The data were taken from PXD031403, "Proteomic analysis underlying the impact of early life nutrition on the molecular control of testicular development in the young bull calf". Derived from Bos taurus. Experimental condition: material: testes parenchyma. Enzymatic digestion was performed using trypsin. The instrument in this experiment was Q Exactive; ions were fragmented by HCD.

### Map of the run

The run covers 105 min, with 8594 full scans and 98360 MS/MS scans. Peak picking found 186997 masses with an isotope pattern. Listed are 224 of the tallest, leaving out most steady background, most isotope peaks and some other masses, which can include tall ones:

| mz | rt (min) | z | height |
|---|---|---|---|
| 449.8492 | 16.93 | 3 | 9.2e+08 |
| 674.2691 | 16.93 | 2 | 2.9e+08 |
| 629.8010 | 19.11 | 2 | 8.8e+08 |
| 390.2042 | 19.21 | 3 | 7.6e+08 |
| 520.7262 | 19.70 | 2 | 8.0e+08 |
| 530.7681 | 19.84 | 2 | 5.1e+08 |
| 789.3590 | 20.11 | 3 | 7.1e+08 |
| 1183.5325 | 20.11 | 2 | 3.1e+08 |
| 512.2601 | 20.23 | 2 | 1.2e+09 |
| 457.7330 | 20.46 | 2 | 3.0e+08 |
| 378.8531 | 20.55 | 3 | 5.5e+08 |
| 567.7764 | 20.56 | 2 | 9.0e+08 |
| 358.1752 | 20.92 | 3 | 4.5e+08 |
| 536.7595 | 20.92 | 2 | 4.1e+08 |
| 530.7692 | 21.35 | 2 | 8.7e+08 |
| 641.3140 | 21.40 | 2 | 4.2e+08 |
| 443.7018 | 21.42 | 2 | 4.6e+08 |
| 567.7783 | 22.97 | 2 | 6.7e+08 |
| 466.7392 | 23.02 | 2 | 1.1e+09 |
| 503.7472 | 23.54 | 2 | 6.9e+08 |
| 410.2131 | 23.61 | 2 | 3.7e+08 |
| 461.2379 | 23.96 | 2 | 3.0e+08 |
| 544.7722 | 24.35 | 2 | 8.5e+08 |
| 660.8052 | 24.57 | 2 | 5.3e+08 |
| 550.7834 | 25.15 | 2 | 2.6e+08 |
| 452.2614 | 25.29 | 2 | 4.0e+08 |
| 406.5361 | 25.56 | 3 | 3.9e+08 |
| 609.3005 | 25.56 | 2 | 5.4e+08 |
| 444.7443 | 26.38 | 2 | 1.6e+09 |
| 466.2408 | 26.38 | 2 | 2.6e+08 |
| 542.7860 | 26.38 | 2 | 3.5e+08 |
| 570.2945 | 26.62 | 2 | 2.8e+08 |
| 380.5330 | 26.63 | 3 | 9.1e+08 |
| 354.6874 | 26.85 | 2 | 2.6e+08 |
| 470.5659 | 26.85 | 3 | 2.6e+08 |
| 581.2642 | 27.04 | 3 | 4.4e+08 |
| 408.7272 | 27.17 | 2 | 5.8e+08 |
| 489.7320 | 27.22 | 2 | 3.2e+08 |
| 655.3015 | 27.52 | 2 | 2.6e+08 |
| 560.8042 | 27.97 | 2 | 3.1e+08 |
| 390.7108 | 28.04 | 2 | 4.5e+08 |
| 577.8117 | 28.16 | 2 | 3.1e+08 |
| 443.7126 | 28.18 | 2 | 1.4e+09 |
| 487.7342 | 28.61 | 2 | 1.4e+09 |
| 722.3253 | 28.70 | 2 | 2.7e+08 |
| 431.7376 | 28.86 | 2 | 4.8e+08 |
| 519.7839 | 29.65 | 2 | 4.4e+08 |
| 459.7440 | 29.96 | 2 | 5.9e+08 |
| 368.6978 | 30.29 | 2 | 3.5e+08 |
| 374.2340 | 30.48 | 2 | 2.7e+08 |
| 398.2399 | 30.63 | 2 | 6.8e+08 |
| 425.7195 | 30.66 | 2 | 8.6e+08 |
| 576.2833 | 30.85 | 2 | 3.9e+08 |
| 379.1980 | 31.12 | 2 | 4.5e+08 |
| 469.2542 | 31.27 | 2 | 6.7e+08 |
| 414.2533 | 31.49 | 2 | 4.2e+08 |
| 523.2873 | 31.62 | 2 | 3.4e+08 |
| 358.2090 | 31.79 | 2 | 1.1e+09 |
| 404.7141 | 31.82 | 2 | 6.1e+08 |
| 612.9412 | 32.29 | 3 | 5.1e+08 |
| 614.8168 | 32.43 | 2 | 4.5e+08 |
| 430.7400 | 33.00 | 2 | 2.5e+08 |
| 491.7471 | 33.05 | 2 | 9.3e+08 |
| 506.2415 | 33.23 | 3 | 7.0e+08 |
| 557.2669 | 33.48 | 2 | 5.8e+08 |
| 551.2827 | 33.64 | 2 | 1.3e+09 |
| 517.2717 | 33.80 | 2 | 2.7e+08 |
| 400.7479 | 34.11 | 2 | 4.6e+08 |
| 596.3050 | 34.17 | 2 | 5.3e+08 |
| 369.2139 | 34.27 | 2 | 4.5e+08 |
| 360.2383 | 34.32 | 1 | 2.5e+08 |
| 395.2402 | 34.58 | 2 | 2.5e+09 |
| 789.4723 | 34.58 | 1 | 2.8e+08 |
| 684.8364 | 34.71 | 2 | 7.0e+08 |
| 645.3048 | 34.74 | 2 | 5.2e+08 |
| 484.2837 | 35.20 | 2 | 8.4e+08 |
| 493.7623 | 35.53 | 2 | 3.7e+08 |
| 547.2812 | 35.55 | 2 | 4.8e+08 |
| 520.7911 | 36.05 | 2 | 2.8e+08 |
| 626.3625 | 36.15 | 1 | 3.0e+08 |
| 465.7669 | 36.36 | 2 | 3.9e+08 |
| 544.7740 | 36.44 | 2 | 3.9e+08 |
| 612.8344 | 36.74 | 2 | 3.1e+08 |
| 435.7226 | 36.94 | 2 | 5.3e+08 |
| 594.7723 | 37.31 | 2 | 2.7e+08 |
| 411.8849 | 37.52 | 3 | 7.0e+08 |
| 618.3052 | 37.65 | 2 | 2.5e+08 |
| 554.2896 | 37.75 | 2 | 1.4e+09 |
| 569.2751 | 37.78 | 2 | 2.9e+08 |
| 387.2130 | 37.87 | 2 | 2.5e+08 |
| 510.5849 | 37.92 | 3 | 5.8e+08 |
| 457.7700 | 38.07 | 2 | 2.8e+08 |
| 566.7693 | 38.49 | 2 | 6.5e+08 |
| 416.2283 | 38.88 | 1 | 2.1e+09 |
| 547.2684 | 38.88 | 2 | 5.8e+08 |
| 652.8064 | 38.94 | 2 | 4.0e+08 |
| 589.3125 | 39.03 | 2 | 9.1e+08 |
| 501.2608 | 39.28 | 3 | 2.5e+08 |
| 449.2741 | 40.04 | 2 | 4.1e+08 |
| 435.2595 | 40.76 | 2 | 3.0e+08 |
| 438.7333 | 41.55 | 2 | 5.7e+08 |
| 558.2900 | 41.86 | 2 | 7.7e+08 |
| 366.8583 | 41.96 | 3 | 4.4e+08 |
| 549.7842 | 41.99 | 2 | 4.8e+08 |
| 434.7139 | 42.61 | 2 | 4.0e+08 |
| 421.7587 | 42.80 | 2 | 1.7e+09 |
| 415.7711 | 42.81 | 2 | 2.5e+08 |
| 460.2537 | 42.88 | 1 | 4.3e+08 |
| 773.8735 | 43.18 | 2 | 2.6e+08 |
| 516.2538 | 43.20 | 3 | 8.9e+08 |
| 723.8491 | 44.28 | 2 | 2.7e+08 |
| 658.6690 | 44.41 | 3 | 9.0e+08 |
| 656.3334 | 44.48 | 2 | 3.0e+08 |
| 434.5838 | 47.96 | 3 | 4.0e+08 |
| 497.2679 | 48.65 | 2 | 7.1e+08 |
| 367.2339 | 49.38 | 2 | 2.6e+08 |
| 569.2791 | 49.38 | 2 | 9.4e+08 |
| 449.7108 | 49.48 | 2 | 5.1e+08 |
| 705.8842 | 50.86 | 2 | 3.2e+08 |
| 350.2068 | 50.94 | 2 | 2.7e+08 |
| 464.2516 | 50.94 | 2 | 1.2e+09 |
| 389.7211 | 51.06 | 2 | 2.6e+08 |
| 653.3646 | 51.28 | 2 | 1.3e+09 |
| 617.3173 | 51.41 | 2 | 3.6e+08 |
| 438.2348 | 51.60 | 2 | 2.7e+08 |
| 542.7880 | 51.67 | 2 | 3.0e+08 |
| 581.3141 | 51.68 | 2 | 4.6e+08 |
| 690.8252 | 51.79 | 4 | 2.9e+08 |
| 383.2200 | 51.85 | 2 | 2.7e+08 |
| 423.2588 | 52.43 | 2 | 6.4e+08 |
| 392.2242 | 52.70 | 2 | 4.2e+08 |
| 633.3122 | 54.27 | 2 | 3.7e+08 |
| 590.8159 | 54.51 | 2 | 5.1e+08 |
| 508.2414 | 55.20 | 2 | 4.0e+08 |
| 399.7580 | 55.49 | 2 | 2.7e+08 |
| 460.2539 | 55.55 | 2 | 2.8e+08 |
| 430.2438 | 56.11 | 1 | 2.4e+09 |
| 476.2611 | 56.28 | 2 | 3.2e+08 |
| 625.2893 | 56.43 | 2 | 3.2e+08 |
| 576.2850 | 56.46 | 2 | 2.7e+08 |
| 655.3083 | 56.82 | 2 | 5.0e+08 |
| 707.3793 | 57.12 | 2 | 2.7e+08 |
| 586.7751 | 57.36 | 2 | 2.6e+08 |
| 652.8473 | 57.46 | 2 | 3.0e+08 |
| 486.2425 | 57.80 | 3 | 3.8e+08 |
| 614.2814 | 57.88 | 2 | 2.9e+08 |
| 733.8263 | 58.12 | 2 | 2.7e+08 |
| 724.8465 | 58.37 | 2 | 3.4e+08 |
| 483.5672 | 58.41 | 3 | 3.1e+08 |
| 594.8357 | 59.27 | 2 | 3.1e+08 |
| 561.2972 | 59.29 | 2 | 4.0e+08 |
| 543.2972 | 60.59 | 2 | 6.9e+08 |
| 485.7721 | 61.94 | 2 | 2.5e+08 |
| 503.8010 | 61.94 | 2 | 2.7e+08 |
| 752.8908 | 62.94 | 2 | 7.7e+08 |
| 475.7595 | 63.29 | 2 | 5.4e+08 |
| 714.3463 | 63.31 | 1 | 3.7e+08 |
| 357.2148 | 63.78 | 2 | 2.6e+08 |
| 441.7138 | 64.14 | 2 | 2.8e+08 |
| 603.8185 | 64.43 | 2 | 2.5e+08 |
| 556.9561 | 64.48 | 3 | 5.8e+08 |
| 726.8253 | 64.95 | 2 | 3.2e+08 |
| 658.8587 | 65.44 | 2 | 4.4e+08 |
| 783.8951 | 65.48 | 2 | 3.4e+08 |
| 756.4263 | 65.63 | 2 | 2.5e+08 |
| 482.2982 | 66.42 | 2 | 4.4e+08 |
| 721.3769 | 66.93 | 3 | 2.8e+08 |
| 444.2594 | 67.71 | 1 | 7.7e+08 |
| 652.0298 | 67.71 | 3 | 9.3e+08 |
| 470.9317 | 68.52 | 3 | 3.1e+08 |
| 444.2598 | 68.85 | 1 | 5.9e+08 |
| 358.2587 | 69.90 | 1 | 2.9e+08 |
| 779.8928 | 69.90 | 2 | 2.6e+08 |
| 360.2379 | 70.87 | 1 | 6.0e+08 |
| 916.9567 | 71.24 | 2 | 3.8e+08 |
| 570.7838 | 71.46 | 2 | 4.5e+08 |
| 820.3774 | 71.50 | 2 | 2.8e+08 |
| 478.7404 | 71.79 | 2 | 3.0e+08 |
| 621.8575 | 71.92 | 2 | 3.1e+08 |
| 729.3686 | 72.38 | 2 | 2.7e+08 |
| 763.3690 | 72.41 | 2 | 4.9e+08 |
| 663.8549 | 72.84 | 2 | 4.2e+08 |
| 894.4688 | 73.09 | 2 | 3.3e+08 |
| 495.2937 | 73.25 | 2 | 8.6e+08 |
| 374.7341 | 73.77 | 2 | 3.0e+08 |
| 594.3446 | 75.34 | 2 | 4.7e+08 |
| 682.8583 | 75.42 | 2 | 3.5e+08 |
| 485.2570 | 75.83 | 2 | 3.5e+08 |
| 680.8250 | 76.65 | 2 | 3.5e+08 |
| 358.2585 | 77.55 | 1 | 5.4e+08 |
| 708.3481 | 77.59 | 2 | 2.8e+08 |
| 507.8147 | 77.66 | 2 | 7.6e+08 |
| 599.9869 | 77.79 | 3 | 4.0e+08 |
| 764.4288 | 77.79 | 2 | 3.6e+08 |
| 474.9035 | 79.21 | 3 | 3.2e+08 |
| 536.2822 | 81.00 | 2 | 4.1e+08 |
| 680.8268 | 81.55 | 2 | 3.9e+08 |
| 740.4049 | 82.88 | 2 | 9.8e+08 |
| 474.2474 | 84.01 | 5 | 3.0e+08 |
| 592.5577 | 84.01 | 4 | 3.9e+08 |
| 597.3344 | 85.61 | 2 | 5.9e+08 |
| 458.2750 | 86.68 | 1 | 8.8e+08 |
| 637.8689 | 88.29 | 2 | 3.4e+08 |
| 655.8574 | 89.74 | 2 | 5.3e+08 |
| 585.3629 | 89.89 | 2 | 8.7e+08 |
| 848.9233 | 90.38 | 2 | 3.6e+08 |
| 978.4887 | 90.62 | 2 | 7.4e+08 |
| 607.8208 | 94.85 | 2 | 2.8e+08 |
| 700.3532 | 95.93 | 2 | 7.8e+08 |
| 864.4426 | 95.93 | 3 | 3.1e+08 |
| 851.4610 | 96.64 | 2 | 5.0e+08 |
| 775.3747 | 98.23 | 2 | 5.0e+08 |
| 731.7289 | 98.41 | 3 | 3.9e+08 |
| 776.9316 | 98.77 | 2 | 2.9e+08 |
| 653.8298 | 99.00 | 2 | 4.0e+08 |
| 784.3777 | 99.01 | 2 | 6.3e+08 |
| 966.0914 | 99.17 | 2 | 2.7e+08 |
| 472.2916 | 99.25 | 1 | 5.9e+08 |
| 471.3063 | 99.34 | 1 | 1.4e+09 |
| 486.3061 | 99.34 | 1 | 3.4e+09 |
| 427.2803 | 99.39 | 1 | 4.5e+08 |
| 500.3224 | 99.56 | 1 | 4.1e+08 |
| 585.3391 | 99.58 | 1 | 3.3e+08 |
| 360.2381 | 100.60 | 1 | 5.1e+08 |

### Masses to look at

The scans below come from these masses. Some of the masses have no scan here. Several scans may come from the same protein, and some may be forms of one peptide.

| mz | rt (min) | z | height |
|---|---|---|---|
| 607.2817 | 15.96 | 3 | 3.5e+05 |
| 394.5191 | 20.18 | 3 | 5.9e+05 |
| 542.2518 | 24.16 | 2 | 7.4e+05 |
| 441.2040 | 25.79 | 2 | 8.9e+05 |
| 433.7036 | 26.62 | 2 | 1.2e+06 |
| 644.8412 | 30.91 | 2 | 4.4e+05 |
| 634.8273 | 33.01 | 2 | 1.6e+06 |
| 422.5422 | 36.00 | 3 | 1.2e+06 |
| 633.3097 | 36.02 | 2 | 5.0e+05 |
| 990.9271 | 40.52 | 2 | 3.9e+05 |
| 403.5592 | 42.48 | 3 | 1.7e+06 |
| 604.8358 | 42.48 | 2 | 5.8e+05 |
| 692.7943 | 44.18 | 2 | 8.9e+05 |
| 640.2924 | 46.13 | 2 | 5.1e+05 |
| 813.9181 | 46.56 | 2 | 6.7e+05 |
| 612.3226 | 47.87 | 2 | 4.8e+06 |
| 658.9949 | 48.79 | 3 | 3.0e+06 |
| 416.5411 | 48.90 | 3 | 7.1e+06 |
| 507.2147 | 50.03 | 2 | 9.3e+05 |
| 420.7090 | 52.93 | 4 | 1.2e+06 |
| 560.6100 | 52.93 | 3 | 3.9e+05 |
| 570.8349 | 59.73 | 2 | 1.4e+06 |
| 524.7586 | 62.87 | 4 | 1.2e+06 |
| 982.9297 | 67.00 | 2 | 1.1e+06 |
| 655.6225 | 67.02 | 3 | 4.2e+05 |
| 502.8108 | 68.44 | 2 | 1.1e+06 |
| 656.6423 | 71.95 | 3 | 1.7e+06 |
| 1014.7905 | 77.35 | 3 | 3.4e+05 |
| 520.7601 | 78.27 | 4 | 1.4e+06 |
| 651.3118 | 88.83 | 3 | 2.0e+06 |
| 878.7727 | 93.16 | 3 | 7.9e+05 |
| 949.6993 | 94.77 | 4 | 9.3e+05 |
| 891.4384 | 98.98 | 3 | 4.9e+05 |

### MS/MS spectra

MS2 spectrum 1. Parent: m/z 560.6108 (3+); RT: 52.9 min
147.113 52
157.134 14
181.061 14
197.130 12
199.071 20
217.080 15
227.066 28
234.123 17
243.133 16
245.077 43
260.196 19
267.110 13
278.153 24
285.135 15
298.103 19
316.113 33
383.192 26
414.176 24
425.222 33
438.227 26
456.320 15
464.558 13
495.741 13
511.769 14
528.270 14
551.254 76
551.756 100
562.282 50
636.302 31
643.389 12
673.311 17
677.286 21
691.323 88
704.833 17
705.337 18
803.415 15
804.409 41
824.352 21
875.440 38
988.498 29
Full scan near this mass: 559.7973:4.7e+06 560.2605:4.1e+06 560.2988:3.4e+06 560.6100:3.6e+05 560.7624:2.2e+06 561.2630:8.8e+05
Call: ATVHTDSFDEFRVR
Est. probability: 60%
Not ruled out: anything else, probability 40%
Protein: Protein PML (PML, A0A3Q1M8R6), if the peptide is right
Fragment annotation: 528.270: y8++, 636.302: y10++, 704.833: y11++, 705.337: y11++ isotope, 803.415: y6-H2O+, 804.409: y6-NH3+

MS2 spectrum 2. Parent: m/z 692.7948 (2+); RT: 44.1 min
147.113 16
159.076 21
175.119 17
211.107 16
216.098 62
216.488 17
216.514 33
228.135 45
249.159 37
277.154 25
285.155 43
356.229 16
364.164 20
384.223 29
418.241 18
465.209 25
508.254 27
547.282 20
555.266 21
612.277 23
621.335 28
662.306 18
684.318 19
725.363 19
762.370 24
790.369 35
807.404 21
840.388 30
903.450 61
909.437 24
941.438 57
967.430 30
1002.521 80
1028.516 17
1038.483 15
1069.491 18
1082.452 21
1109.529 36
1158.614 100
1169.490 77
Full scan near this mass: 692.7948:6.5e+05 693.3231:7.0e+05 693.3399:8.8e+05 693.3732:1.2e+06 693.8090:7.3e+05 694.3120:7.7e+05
Call: SQSDC(cam)GELGEFR
Est. probability: 99%
Protein: RCSD domain containing 1 (RCSD1, A0AAA9TXA5)
Fragment annotation: 175.119: y1+, 216.098: b2+, 508.254: y4+, 621.335: y5+, 790.369: y7-NH3+, 807.404: y7+, 967.430: y8+, 1082.452: y9+, 1169.490: y10+
Probable co-eluting peptide: TGGTQTDLFTC(cam)GK, 2+, precursor 693.32. Ions: 147.113: y1+, 159.076: b2+, 364.164: y3+, 465.209: y4+, 612.277: y5+, 725.363: y6+, 840.388: y7+, 941.438: y8+, 1069.491: y9+

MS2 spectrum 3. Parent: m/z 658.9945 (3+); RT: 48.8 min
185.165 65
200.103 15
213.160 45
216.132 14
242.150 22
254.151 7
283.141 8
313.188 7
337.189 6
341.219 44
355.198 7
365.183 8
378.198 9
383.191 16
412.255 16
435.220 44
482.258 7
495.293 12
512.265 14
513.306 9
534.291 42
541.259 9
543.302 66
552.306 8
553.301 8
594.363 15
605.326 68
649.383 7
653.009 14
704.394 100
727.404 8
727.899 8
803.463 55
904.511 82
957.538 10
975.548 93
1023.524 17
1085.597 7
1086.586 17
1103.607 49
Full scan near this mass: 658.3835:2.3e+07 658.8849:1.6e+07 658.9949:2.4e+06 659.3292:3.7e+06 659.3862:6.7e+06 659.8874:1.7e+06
Call: PAASVDPWGAPTGAGTHSAPK
Est. probability: 45%
Not ruled out: anything else, probability 55%
Protein: Epsin 2 (EPN2, A0A3Q1MSK9), if the peptide is right
Fragment annotation: 512.265: y11++, 541.259: b6+, 1023.524: y11+

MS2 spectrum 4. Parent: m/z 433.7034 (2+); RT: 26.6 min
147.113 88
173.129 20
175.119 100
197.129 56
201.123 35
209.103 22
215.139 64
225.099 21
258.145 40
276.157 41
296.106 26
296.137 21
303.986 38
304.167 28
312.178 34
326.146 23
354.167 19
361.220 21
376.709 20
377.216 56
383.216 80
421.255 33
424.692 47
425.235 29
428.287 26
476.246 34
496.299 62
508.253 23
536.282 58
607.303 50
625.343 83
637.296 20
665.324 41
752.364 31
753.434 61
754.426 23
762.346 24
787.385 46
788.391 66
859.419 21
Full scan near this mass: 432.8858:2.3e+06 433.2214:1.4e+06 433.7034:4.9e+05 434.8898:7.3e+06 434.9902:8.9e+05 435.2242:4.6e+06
Call: NSEDFVR
Est. probability: 99%
Protein: TBC domain-containing protein kinase-like protein (TBCK, F1MSR5)
Fragment annotation: 175.119: y1+, 421.255: y3+, 536.282: y4+, 665.324: y5+, 752.364: y6+

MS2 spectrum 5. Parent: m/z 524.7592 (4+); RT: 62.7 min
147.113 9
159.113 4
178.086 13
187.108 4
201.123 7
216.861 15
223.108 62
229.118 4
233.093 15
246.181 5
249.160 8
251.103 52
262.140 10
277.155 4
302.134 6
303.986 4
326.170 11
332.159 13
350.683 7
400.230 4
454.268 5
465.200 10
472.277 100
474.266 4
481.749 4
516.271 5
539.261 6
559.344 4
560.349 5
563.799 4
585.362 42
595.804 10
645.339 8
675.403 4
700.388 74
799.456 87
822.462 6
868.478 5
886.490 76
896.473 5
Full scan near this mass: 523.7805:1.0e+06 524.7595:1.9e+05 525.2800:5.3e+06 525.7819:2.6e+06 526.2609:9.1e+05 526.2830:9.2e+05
Call: LYASDQEVLDM(ox)HDFLRK
Est. probability: 90%
Protein: Protein PML (PML, A0A3Q1M8R6)
Fragment annotation: 147.113: y1+, 249.160: a2+, 277.155: b2+, 481.749: y7++, 539.261: y8++, 595.804: y9++, 645.339: y10++
Probable co-eluting peptide: YSVDIPLDK, 2+, precursor 525.28. Ions: 251.103: b2+, 262.140: y2+, 465.200: b4+, 472.277: y4+, 585.362: y5+, 700.388: y6+, 799.456: y7+, 886.490: y8+

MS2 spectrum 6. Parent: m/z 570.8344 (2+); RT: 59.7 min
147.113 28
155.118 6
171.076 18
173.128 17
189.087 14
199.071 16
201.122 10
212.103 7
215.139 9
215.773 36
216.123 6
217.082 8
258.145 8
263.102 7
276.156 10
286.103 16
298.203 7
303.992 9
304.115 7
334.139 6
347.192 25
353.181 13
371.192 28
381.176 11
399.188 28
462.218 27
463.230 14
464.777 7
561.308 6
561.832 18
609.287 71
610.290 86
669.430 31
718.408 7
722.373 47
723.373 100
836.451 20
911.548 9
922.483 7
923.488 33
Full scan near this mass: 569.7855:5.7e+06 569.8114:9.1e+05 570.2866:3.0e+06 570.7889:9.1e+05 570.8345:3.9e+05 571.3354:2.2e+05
Call: EIQLTPQIAK
Est. probability: 40%
Not ruled out: QTLEPQLALK, probability 20%; anything else, probability 40%
Protein: [histone-H3]-N(6),N(6)-dimethyl-L-lysine(4) FAD-dependent demethylase (KDM1B, A0A3Q1LGR3), if the peptide is right
Fragment annotation (first sequence): 147.113: y1+, 201.122: y2-NH3+, 215.139: a2+, 353.181: b3-H2O+, 371.192: b3+, 561.832: precursor-H2O++
Probable co-eluting peptide: ESSLLFDAEK, 2+, precursor 569.79. Ions: 217.082: b2+, 276.156: y2+, 304.115: b3+, 347.192: y3+, 462.218: y4+, 609.287: y5+, 722.373: y6+, 922.483: y8+

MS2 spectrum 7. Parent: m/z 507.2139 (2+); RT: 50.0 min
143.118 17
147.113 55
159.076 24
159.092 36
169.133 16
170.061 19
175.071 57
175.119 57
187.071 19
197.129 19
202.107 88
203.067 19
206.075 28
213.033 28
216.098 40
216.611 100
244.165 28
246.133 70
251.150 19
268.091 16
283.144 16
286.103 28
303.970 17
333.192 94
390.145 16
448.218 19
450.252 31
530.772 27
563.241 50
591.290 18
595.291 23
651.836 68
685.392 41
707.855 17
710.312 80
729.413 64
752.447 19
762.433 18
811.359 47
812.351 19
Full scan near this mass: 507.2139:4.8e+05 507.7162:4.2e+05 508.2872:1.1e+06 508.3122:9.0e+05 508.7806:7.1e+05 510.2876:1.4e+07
Call: DSTFDDWK
Est. probability: 99%
Protein: Cytochrome c oxidase assembly protein COX16 homolog, mitochondrial (COX16, Q2NKS2)
Fragment annotation: 147.113: y1+, 159.092: immonium W, 175.071: a2+, 203.067: b2+, 286.103: b3-H2O+, 333.192: y2+, 448.218: y3+, 563.241: y4+, 710.312: y5+, 811.359: y6+

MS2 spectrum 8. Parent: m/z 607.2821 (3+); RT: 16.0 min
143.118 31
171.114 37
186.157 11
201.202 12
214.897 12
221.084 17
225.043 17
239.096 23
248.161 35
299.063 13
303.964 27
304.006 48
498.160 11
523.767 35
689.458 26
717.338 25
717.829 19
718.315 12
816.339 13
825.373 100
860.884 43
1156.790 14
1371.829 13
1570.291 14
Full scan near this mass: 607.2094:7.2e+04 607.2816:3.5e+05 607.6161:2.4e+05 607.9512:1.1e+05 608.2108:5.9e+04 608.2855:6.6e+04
Call: VASEEEEPRQSSQDTK
Est. probability: 90%
Protein: RCSD domain containing 1 (RCSD1, A0AAA9TXA5)
Fragment annotation: 143.118: a2+, 171.114: b2+, 248.161: y2+, 523.767: y9++, 717.338: y12++, 825.373: y14++, 860.884: y15++

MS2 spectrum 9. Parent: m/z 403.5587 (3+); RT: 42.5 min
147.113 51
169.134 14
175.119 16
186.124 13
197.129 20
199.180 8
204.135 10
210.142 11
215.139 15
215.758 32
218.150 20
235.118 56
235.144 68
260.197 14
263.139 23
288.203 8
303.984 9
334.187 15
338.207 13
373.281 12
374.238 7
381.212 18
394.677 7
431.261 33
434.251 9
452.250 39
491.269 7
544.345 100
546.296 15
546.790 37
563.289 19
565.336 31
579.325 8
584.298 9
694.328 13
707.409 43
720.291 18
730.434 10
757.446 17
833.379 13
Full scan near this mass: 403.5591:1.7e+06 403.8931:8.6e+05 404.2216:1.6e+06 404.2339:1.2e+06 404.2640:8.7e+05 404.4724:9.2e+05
Call: VQNHEIDLIK
Est. probability: 99%
Protein: Phospholipid-transporting ATPase (ATP11C, A0AAA9RSX8)
Fragment annotation: 147.113: y1+, 260.197: y2+, 373.281: y3+, 434.251: y7++, 491.269: y8++, 546.296: y9-H2O++, 546.790: y9-NH3++, 730.434: y6+
Probable co-eluting peptide: VYLGGGLK, 2+, precursor 403.74. Ions: 263.139: b2+, 374.238: y4+, 431.261: y5+, 544.345: y6+, 707.409: y7+

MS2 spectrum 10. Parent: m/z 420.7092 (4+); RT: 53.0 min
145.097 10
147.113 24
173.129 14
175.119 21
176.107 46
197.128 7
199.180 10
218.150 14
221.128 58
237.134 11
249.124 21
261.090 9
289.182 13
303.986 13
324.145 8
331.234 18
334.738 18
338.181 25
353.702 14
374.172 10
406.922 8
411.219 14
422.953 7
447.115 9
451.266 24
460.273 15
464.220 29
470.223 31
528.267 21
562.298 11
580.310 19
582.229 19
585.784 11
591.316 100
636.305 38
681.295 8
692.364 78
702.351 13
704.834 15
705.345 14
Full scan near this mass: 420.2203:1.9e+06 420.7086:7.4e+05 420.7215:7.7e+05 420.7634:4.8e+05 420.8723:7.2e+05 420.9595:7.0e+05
Call: ATVHTDSFDEFRVR
Est. probability: 99%
Protein: Protein PML (PML, A0A3Q1M8R6)
Fragment annotation: 145.097: a2+, 175.119: y1+, 289.182: y4++, 338.181: TVH internal, 353.702: y5++, 411.219: y6++, 470.223: y11+++, 528.267: y8++, 585.784: y9++, 636.305: y10++, 704.834: y11++
Probable co-eluting peptide: FTMELAK, 2+, precursor 420.22. Ions: 147.113: y1+, 218.150: y2+, 249.124: b2+, 331.234: y3+, 460.273: y4+, 591.316: y5+, 692.364: y6+

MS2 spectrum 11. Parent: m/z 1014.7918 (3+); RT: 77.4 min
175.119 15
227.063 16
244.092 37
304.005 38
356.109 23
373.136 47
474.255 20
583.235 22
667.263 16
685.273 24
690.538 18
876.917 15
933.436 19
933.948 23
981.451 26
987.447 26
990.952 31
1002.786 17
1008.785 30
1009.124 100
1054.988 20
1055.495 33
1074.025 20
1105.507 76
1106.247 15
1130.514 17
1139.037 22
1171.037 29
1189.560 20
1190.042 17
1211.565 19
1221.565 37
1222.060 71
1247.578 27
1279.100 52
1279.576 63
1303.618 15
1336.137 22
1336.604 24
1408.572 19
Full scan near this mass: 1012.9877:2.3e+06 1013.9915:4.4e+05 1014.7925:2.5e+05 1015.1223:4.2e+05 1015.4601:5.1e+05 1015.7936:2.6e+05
Call: QDELDTMTQDLQEQDRTFGAAQAQM(ox)R
Est. probability: 90%
Protein: Protein PML (PML, A0A3Q1M8R6)
Fragment annotation: 175.119: y1+, 227.063: b2-NH3+, 244.092: b2+, 356.109: b3-NH3+, 373.136: b3+, 583.235: b5-H2O+, 685.273: b6-NH3+, 876.917: y15++, 933.436: y16++, 990.952: y17++, 1008.785: precursor-H2O+++, 1009.124: precursor-NH3+++, 1054.988: y18++, 1055.495: y18++ isotope, 1105.507: y19++, 1139.037: y20-CH4SO++, 1171.037: y20++, 1189.560: y21-CH4SO++, 1221.565: y21++, 1222.060: y21++ isotope

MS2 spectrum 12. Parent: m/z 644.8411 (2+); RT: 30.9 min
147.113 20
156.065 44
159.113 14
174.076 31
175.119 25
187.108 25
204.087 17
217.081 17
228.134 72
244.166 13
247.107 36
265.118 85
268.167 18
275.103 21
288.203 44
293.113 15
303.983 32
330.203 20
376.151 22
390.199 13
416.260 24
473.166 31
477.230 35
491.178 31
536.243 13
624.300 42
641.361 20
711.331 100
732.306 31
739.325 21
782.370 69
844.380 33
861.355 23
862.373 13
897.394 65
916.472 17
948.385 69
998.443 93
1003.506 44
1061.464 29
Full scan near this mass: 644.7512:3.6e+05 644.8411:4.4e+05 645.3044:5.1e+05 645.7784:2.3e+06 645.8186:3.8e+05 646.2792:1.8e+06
Call: VSVSSSTPNSPVK
Est. probability: 90%
Protein: Tetratricopeptide repeat protein 28 (TTC28, A0AAA9TK30)
Fragment annotation: 147.113: y1+, 159.113: a2+, 187.108: b2+, 268.167: b3-H2O+, 641.361: y6+, 916.472: y9+, 1003.506: y10+
Probable co-eluting peptide: INISEGNC(cam)PER, 2+, precursor 644.80. Ions: 175.119: y1+, 228.134: b2+, 732.306: y6+, 861.355: y7+, 948.385: y8+, 1061.464: y9+

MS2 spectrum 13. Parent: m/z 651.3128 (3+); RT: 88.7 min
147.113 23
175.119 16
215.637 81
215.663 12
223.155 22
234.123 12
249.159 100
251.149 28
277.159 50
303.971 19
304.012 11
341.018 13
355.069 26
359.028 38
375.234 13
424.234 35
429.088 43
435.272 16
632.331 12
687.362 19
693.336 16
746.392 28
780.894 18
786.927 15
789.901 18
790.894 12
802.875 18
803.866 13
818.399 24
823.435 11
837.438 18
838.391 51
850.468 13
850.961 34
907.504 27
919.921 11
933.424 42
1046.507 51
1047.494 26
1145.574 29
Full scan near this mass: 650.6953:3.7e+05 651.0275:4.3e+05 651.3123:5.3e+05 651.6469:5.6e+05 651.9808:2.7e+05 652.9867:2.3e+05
Call: LYASDQEVLDMHDFLR
Est. probability: 99%
Protein: Protein PML (PML, A0A3Q1M8R6)
Fragment annotation: 175.119: y1+, 249.159: a2+, 277.159: b2+, 435.272: y3+, 687.362: y5+, 693.336: y11-NH3++, 802.875: y13++, 818.399: y6+, 838.391: y14++, 919.921: y15++, 933.424: y7+, 1046.507: y8+, 1145.574: y9+

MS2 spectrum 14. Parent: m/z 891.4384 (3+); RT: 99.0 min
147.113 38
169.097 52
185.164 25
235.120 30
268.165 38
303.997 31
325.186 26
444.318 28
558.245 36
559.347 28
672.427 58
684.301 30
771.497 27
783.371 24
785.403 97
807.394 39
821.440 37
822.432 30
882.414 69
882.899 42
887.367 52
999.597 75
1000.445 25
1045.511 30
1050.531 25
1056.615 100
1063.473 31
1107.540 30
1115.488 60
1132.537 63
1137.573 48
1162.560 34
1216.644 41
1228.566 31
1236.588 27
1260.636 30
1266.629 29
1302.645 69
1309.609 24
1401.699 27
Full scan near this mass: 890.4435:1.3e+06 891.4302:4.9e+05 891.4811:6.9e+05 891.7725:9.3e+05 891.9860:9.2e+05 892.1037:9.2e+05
Call: PHMQTYEIDLNNC(cam)GPMVLDALIK
Est. probability: 99%
Protein: Succinate dehydrogenase [ubiquinone] iron-sulfur subunit, mitochondrial (SDHB, Q3T189)
Fragment annotation: 147.113: y1+, 235.120: b2+, 444.318: y4+, 558.245: b9++, 559.347: y5+, 672.427: y6+, 771.497: y7+, 887.367: b7+, 999.597: y9+, 1000.445: b8+, 1056.615: y10+, 1115.488: b9+, 1216.644: y11+, 1228.566: b10+

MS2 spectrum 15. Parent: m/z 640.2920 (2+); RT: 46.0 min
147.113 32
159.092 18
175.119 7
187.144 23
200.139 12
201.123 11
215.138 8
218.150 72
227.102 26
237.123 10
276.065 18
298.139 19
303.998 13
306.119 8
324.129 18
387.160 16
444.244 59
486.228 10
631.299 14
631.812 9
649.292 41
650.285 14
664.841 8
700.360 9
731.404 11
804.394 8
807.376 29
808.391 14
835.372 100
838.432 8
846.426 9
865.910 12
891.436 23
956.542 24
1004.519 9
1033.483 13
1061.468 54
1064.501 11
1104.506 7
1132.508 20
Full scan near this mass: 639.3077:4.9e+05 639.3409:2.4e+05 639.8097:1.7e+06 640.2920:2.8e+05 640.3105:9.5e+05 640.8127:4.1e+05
Call: C(cam)DISMEIQQR
Est. probability: 90%
Protein: Protein PML (PML, A0A3Q1M8R6)
Fragment annotation: 175.119: y1+, 276.065: b2+, 891.436: y7+, 1004.519: y8+
Probable co-eluting peptide: RDDVYWPEAK, 2+, precursor 639.81. Ions: 147.113: y1+, 218.150: y2+, 387.160: b3+, 444.244: y4+, 486.228: b4+, 649.292: b5+, 835.372: b6+, 1061.468: b8+, 1132.508: b9+

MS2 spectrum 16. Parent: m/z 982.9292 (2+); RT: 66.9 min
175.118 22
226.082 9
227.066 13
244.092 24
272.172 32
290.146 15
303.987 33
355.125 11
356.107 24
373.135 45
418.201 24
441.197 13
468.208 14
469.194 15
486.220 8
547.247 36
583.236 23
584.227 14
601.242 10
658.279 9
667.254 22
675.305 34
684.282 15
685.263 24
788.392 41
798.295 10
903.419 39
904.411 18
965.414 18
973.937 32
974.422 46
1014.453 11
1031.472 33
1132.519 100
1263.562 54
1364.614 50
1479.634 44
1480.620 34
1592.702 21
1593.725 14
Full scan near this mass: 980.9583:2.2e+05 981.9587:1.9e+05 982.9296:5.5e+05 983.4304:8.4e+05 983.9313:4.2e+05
Compared with scan 11, this peptide measures about 1077.51 Da lighter. Shared peaks include scan 11's b2+, b3+ and y1+.
Call: QDELDTMTQDLQEQDR
Est. probability: 99%
Protein: Protein PML (PML, A0A3Q1M8R6)
Fragment annotation: 175.118: y1+, 226.082: b2-H2O+, 227.066: b2-NH3+, 244.092: b2+, 290.146: y2+, 355.125: b3-H2O+, 356.107: b3-NH3+, 373.135: b3+, 418.201: y3+, 468.208: b4-H2O+, 469.194: b4-NH3+, 486.220: b4+, 547.247: y4+, 583.236: b5-H2O+, 601.242: b5+, 658.279: y5-NH3+, 675.305: y5+, 684.282: b6-H2O+, 685.263: b6-NH3+, 788.392: y6+, 903.419: y7+, 974.422: precursor-NH3++, 1014.453: y8-NH3+, 1031.472: y8+, 1132.519: y9+, 1263.562: y10+, 1364.614: y11+, 1479.634: y12+, 1592.702: y13+

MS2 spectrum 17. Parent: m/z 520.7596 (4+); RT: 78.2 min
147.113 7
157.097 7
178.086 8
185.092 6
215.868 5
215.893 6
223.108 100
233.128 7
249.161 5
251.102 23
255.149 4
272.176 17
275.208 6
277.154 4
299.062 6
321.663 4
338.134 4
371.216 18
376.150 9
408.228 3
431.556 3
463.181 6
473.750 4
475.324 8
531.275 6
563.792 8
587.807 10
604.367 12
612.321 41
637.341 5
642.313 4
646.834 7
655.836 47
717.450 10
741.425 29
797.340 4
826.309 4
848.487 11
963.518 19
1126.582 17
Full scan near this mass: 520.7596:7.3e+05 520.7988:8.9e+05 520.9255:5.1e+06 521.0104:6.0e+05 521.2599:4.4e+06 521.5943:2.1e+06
Against scan 5, the neutral mass is about 16.00 Da lighter. Shared peaks include that scan's b2+ and y1+. Shifted by that mass, divided by the ion's charge: that scan's y7++ to 473.750, y9++ to 587.807, y10++ to 637.341.
Call: LYASDQEVLDMHDFLRK
Est. probability: 90%
Protein: Protein PML (PML, A0A3Q1M8R6)
Fragment annotation: 147.113: y1+, 249.161: a2+, 277.154: b2+, 408.228: y6++, 473.750: y7++, 587.807: y9++, 637.341: y10++
Probable co-eluting peptide: SYSPYDMLESIKK, 3+, precursor 520.93. Ions: 251.102: b2+, 275.208: y2+, 338.134: b3+, 475.324: y4+, 604.367: y5+, 717.450: y6+, 848.487: y7+, 963.518: y8+, 1126.582: y9+

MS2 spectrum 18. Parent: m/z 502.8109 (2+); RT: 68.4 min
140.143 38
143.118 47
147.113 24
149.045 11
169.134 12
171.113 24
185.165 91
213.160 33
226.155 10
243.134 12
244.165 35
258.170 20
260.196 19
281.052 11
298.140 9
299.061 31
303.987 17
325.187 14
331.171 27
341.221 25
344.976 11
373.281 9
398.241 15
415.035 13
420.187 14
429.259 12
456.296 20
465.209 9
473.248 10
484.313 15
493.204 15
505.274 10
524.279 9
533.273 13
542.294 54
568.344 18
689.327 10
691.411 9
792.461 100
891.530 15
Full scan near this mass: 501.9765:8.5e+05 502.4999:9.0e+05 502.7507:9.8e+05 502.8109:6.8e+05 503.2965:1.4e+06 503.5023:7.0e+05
Call: IVTGNFILK
Est. probability: 99%
Protein: F-box protein 22 (FBXO22, A5PJX0)
Fragment annotation: 147.113: y1+, 185.165: a2+, 213.160: b2+, 260.196: y2+, 373.281: y3+, 420.187: TGNF internal, 691.411: y6+, 792.461: y7+, 891.530: y8+

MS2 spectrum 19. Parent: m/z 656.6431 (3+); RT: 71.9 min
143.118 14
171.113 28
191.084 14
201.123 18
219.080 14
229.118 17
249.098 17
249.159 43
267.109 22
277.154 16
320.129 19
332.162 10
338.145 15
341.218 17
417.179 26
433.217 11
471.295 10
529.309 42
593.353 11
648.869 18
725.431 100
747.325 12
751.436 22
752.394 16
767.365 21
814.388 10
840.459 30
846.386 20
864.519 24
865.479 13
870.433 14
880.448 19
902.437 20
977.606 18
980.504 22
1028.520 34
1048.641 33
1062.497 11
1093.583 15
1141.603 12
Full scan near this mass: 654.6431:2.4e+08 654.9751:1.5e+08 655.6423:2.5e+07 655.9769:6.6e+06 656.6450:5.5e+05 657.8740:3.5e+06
Relative to scan 13, the neutral mass is about 15.99 Da heavier. Recurring here: that scan's b2+. Shifted by that mass, divided by the ion's charge: that scan's y8+ to 1062.497, y14++ to 846.386.
Call: LYASDQEVLDM(ox)HDFLR
Est. probability: 60%
Not ruled out: anything else, probability 40%
Protein: Protein PML (PML, A0A3Q1M8R6), if the peptide is right
Fragment annotation: 249.159: a2+, 277.154: b2+, 767.365: y12++, 814.388: y14-CH4SO++, 846.386: y14++, 1062.497: y8+
Probable co-eluting peptide: AVLGMDPVPGSIR, 2+, precursor 656.36. Ions: 171.113: b2+, 341.218: b4+, 529.309: y5+, 725.431: y7+, 840.459: y8+, 1028.520: y10+, 1141.603: y11+

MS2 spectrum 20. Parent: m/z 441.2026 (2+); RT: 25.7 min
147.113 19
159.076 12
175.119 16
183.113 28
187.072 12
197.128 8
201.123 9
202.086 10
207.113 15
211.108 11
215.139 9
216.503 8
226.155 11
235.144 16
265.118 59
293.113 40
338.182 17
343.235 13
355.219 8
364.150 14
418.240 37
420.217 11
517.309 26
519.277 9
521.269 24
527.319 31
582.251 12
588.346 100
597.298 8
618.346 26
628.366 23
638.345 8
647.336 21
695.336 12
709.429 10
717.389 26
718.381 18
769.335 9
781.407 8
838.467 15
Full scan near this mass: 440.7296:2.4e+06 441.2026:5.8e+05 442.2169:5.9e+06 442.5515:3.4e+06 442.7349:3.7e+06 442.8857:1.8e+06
Call: GEIEDYR
Est. probability: 90%
Protein: Polyribonucleotide nucleotidyltransferase 1, mitochondrial (PNPT1, A0AAA9T7E7)
Fragment annotation: 159.076: a2+, 175.119: y1+, 187.072: b2+, 338.182: y2+, 582.251: y4+, 695.336: y5+
Probable co-eluting peptide: YEAVGSVR, 2+, precursor 440.73. Ions: 293.113: b2+, 364.150: b3+, 418.240: y4+, 517.309: y5+, 588.346: y6+, 717.389: y7+

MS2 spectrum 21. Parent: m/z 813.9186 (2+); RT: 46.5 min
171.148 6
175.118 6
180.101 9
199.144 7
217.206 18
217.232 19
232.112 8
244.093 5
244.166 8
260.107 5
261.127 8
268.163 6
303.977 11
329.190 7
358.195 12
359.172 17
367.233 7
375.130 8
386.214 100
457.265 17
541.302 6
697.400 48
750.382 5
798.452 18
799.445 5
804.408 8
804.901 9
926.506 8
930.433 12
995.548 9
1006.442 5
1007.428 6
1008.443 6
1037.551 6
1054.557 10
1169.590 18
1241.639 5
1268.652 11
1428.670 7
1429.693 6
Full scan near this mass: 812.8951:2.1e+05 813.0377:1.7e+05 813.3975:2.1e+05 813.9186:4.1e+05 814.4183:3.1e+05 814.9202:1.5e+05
Call: VVC(cam)VDQQTPTIPNR
Est. probability: 99%
Protein: Activin receptor type-1-like (ACVRL1, F1MIW7)
Fragment annotation: 171.148: a2+, 175.118: y1+, 199.144: b2+, 232.112: VC(cam)-CO internal, 244.093: DQ internal, 260.107: VC(cam) internal, 359.172: b3+, 375.130: C(cam)VD internal, 386.214: y3+, 697.400: y6+, 798.452: y7+, 804.901: precursor-H2O++, 926.506: y8+, 930.433: b8+, 1037.551: y9-NH3+, 1054.557: y9+, 1169.590: y10+, 1268.652: y11+, 1428.670: y12+

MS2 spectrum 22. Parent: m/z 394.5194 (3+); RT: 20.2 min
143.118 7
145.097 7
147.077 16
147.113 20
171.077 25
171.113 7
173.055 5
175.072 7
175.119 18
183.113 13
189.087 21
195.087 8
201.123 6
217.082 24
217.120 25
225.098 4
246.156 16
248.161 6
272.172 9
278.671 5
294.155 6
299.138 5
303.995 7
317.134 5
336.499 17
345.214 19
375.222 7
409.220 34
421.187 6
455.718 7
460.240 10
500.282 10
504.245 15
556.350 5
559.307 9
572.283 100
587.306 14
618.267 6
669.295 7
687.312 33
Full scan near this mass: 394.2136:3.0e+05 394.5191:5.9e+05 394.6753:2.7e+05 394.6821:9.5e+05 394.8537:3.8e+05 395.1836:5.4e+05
Call: SSPADHPDLDK
Est. probability: 99%
Protein: Tetratricopeptide repeat protein 28 (TTC28, A0AAA9TK30)
Fragment annotation: 147.077: a2+, 147.113: y1+, 175.072: b2+, 294.155: y5++, 336.499: y9+++, 375.222: y3+, 455.718: y8++, 504.245: y9++, 587.306: y5+

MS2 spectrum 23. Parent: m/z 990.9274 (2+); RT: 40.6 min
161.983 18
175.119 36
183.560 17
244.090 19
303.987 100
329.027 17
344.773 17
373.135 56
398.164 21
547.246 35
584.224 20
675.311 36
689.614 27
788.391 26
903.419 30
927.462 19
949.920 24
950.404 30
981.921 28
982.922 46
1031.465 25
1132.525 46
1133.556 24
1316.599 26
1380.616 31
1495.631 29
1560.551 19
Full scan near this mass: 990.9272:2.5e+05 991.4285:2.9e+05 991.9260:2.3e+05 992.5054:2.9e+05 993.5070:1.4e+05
Against scan 16, this peptide measures about 16.00 Da heavier. Recurring here: that scan's b3+, y1+, y4+, y5+, y6+, y7+, y8+ and y9+. Shifted by that mass: that scan's y11+ to 1380.616, y12+ to 1495.631.
Call: QDELDTM(ox)TQDLQEQDR
Est. probability: 99%
Protein: Protein PML (PML, A0A3Q1M8R6)
Fragment annotation: 175.119: y1+, 244.090: b2+, 373.135: b3+, 547.246: y4+, 584.224: b5-NH3+, 675.311: y5+, 788.391: y6+, 903.419: y7+, 981.921: precursor-H2O++, 1031.465: y8+, 1132.525: y9+, 1380.616: y11+, 1495.631: y12+

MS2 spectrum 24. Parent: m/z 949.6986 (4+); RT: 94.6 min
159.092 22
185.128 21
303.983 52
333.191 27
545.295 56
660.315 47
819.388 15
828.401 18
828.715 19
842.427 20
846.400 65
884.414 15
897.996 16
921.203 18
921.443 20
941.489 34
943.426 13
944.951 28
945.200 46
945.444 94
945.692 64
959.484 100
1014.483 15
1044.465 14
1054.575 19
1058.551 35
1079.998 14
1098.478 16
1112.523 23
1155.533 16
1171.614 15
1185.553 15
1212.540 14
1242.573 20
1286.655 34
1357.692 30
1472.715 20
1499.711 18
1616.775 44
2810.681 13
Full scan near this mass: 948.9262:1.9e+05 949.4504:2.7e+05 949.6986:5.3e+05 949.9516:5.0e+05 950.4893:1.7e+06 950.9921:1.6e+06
Call: DTGNIGQERVDTVNHMADELINSGHSDAATIAEWK at M+1
Est. probability: 50%
Not ruled out: DTGNIGQERVDTVN(deam)HMADELINSGHSDAATIAEWK, probability 10%; anything else, probability 40%
Protein: Spectrin beta chain (SPTBN1, A0A3Q1MXU7), if the peptide is right
Fragment annotation (first sequence): 159.092: immonium W, 333.191: y2+, 884.414: b16++, 921.443: y17++, 944.951: precursor-H2O++++, 945.200: precursor-NH3++++, 945.444: precursor-NH3++++ isotope, 945.692: precursor-NH3++++ 2nd isotope, 1014.483: y19++, 1079.998: y20++, 1185.553: b11+, 1499.711: b14+

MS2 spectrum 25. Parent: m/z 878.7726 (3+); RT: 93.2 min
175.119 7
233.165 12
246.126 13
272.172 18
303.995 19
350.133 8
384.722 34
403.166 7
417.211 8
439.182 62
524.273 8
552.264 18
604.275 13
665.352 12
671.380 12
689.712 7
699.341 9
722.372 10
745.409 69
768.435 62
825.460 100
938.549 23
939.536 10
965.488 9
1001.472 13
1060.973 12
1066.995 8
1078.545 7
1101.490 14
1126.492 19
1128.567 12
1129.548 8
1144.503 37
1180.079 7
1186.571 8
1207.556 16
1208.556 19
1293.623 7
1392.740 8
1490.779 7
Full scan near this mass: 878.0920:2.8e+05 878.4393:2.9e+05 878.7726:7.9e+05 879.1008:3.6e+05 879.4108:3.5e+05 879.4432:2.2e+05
Call: ELGEGEETDLAPPEDLLGPPQALSR at M+1
Est. probability: 90%
Protein: Reticulophagy regulator family member 2 (RETREG2, F1MUR7)
Fragment annotation: 175.119: y1+, 384.722: y7++, 439.182: PPED internal, 552.264: PPEDL internal, 665.352: PPEDLL internal, 671.380: y6+, 745.409: y14++, 768.435: y7+, 825.460: y8+, 938.549: y9+, 1126.492: b11-H2O+, 1144.503: b11+, 1392.740: y13+

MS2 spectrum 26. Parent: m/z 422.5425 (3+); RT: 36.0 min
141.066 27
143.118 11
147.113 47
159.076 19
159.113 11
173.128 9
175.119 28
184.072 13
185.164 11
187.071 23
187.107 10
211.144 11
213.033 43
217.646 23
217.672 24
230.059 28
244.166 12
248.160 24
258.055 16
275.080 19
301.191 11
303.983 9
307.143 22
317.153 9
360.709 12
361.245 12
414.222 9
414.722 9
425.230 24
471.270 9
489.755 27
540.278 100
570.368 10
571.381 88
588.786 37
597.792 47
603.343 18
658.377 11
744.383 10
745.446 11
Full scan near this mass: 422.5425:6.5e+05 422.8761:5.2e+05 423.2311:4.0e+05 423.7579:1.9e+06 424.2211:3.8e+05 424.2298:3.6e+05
Call: ADTEEFIRER
Est. probability: 99%
Protein: Protein PML (PML, A0A3Q1M8R6)
Fragment annotation: 159.076: a2+, 175.119: y1+, 187.071: b2+, 360.709: y5++, 425.230: y6++, 489.755: y7++, 540.278: y8++, 588.786: y9-H2O++, 597.792: y9++

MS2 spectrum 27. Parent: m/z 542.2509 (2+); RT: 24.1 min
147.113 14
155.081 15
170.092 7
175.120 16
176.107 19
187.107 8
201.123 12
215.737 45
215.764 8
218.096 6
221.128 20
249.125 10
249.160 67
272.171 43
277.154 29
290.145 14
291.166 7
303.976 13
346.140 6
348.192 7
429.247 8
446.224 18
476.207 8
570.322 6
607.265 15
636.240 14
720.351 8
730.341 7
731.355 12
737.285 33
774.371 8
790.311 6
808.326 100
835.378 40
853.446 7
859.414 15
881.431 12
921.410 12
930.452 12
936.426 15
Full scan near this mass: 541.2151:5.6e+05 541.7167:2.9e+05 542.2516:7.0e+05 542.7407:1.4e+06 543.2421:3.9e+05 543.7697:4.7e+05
Call: FTDINDSSGK
Est. probability: 99%
Protein: WW domain-containing oxidoreductase (WWOX, A0AAA9SXP0)
Fragment annotation: 147.113: y1+, 187.107: y2-NH3+, 221.128: a2+, 249.125: b2+, 291.166: y3+, 346.140: b3-H2O+, 607.265: y6+, 720.351: y7+, 835.378: y8+, 936.426: y9+

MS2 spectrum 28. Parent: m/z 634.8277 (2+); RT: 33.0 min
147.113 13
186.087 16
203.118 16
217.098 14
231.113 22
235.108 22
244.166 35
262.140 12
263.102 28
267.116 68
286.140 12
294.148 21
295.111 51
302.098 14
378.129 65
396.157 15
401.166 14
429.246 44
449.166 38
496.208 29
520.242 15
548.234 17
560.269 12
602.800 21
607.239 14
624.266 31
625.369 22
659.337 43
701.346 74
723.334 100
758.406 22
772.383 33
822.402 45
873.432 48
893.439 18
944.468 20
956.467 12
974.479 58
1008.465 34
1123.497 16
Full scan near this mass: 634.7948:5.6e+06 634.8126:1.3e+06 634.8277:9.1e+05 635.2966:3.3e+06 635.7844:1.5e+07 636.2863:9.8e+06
Call: GQESLEPVPGQK
Est. probability: 90%
Protein: Translation initiation factor eIF2B subunit gamma (EIF2B3, A5PJI7)
Fragment annotation: 147.113: y1+, 186.087: b2+, 429.246: y4+, 625.369: y6+, 723.334: b7-H2O+, 822.402: b8-H2O+
Probable co-eluting peptide: M(ox)FTTAPDQVDK, 2+, precursor 634.79. Ions: 262.140: y2+, 295.111: b2+, 396.157: b3+, 701.346: y6+, 772.383: y7+, 873.432: y8+, 974.479: y9+

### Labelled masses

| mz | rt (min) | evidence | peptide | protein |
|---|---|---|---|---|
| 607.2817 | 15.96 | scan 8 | VASEEEEPRQSSQDTK | RCSD1 |
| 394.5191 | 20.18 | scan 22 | SSPADHPDLDK | TTC28 |
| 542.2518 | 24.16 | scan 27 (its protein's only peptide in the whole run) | FTDINDSSGK | WWOX (rests on one peptide) |
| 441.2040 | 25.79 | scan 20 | GEIEDYR | PNPT1 |
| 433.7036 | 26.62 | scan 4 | NSEDFVR | TBCK |
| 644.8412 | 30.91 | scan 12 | VSVSSSTPNSPVK | TTC28 |
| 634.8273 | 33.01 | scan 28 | GQESLEPVPGQK | EIF2B3 |
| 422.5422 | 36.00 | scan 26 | ADTEEFIRER | PML |
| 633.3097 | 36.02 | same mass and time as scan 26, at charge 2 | ADTEEFIRER | PML |
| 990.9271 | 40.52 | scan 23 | QDELDTM(ox)TQDLQEQDR | PML |
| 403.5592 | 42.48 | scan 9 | VQNHEIDLIK | ATP11C |
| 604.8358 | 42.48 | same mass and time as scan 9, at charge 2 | VQNHEIDLIK | ATP11C |
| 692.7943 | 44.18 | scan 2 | SQSDC(cam)GELGEFR | RCSD1 |
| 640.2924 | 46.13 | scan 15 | C(cam)DISMEIQQR | PML |
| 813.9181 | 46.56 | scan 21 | VVC(cam)VDQQTPTIPNR | ACVRL1 |
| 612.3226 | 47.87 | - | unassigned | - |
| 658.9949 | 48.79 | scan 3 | PAASVDPWGAPTGAGTHSAPK (only a guess) | EPN2, if the peptide is right |
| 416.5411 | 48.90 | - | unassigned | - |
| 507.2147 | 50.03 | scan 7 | DSTFDDWK | COX16 |
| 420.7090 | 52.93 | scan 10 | ATVHTDSFDEFRVR | PML |
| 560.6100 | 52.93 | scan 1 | ATVHTDSFDEFRVR (uncertain) | PML, if the peptide is right |
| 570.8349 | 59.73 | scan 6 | EIQLTPQIAK (only a guess) | KDM1B, if the peptide is right |
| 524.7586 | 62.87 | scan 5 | LYASDQEVLDM(ox)HDFLRK | PML |
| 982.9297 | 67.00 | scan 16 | QDELDTMTQDLQEQDR | PML |
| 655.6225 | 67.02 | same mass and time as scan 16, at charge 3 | QDELDTMTQDLQEQDR | PML |
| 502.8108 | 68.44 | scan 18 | IVTGNFILK | FBXO22 |
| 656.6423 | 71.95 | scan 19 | LYASDQEVLDM(ox)HDFLR (uncertain) | PML, if the peptide is right |
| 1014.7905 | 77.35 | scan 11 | QDELDTMTQDLQEQDRTFGAAQAQM(ox)R | PML |
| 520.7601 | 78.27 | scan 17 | LYASDQEVLDMHDFLRK | PML |
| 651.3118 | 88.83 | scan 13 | LYASDQEVLDMHDFLR | PML |
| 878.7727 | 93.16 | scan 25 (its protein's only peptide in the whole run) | ELGEGEETDLAPPEDLLGPPQALSR at M+1 | RETREG2 (rests on one peptide) |
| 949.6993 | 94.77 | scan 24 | DTGNIGQERVDTVNHMADELINSGHSDAATIAEWK at M+1 (only a guess) | SPTBN1, if the peptide is right |
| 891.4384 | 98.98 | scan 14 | PHMQTYEIDLNNC(cam)GPMVLDALIK | SDHB |

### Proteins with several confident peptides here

- Scans 2 and 8: 2 peptides of RCSD domain containing 1 (RCSD1, A0AAA9TXA5). These scans cover residues 205-216 and 320-335 of its 409 residues.
- Scans 5, 10, 11, 13, 15, 16, 17, 23 and 26: 7 peptides of Protein PML (PML, A0A3Q1M8R6). These scans cover residues 227-262, 273-282, 338-354 and 369-382 of its 871 residues. Scans 1 and 19 may belong here too.
- Scans 12 and 22: 2 peptides of Tetratricopeptide repeat protein 28 (TTC28, A0AAA9TK30). These scans cover residues 2108-2120 and 2344-2354 of its 2491 residues.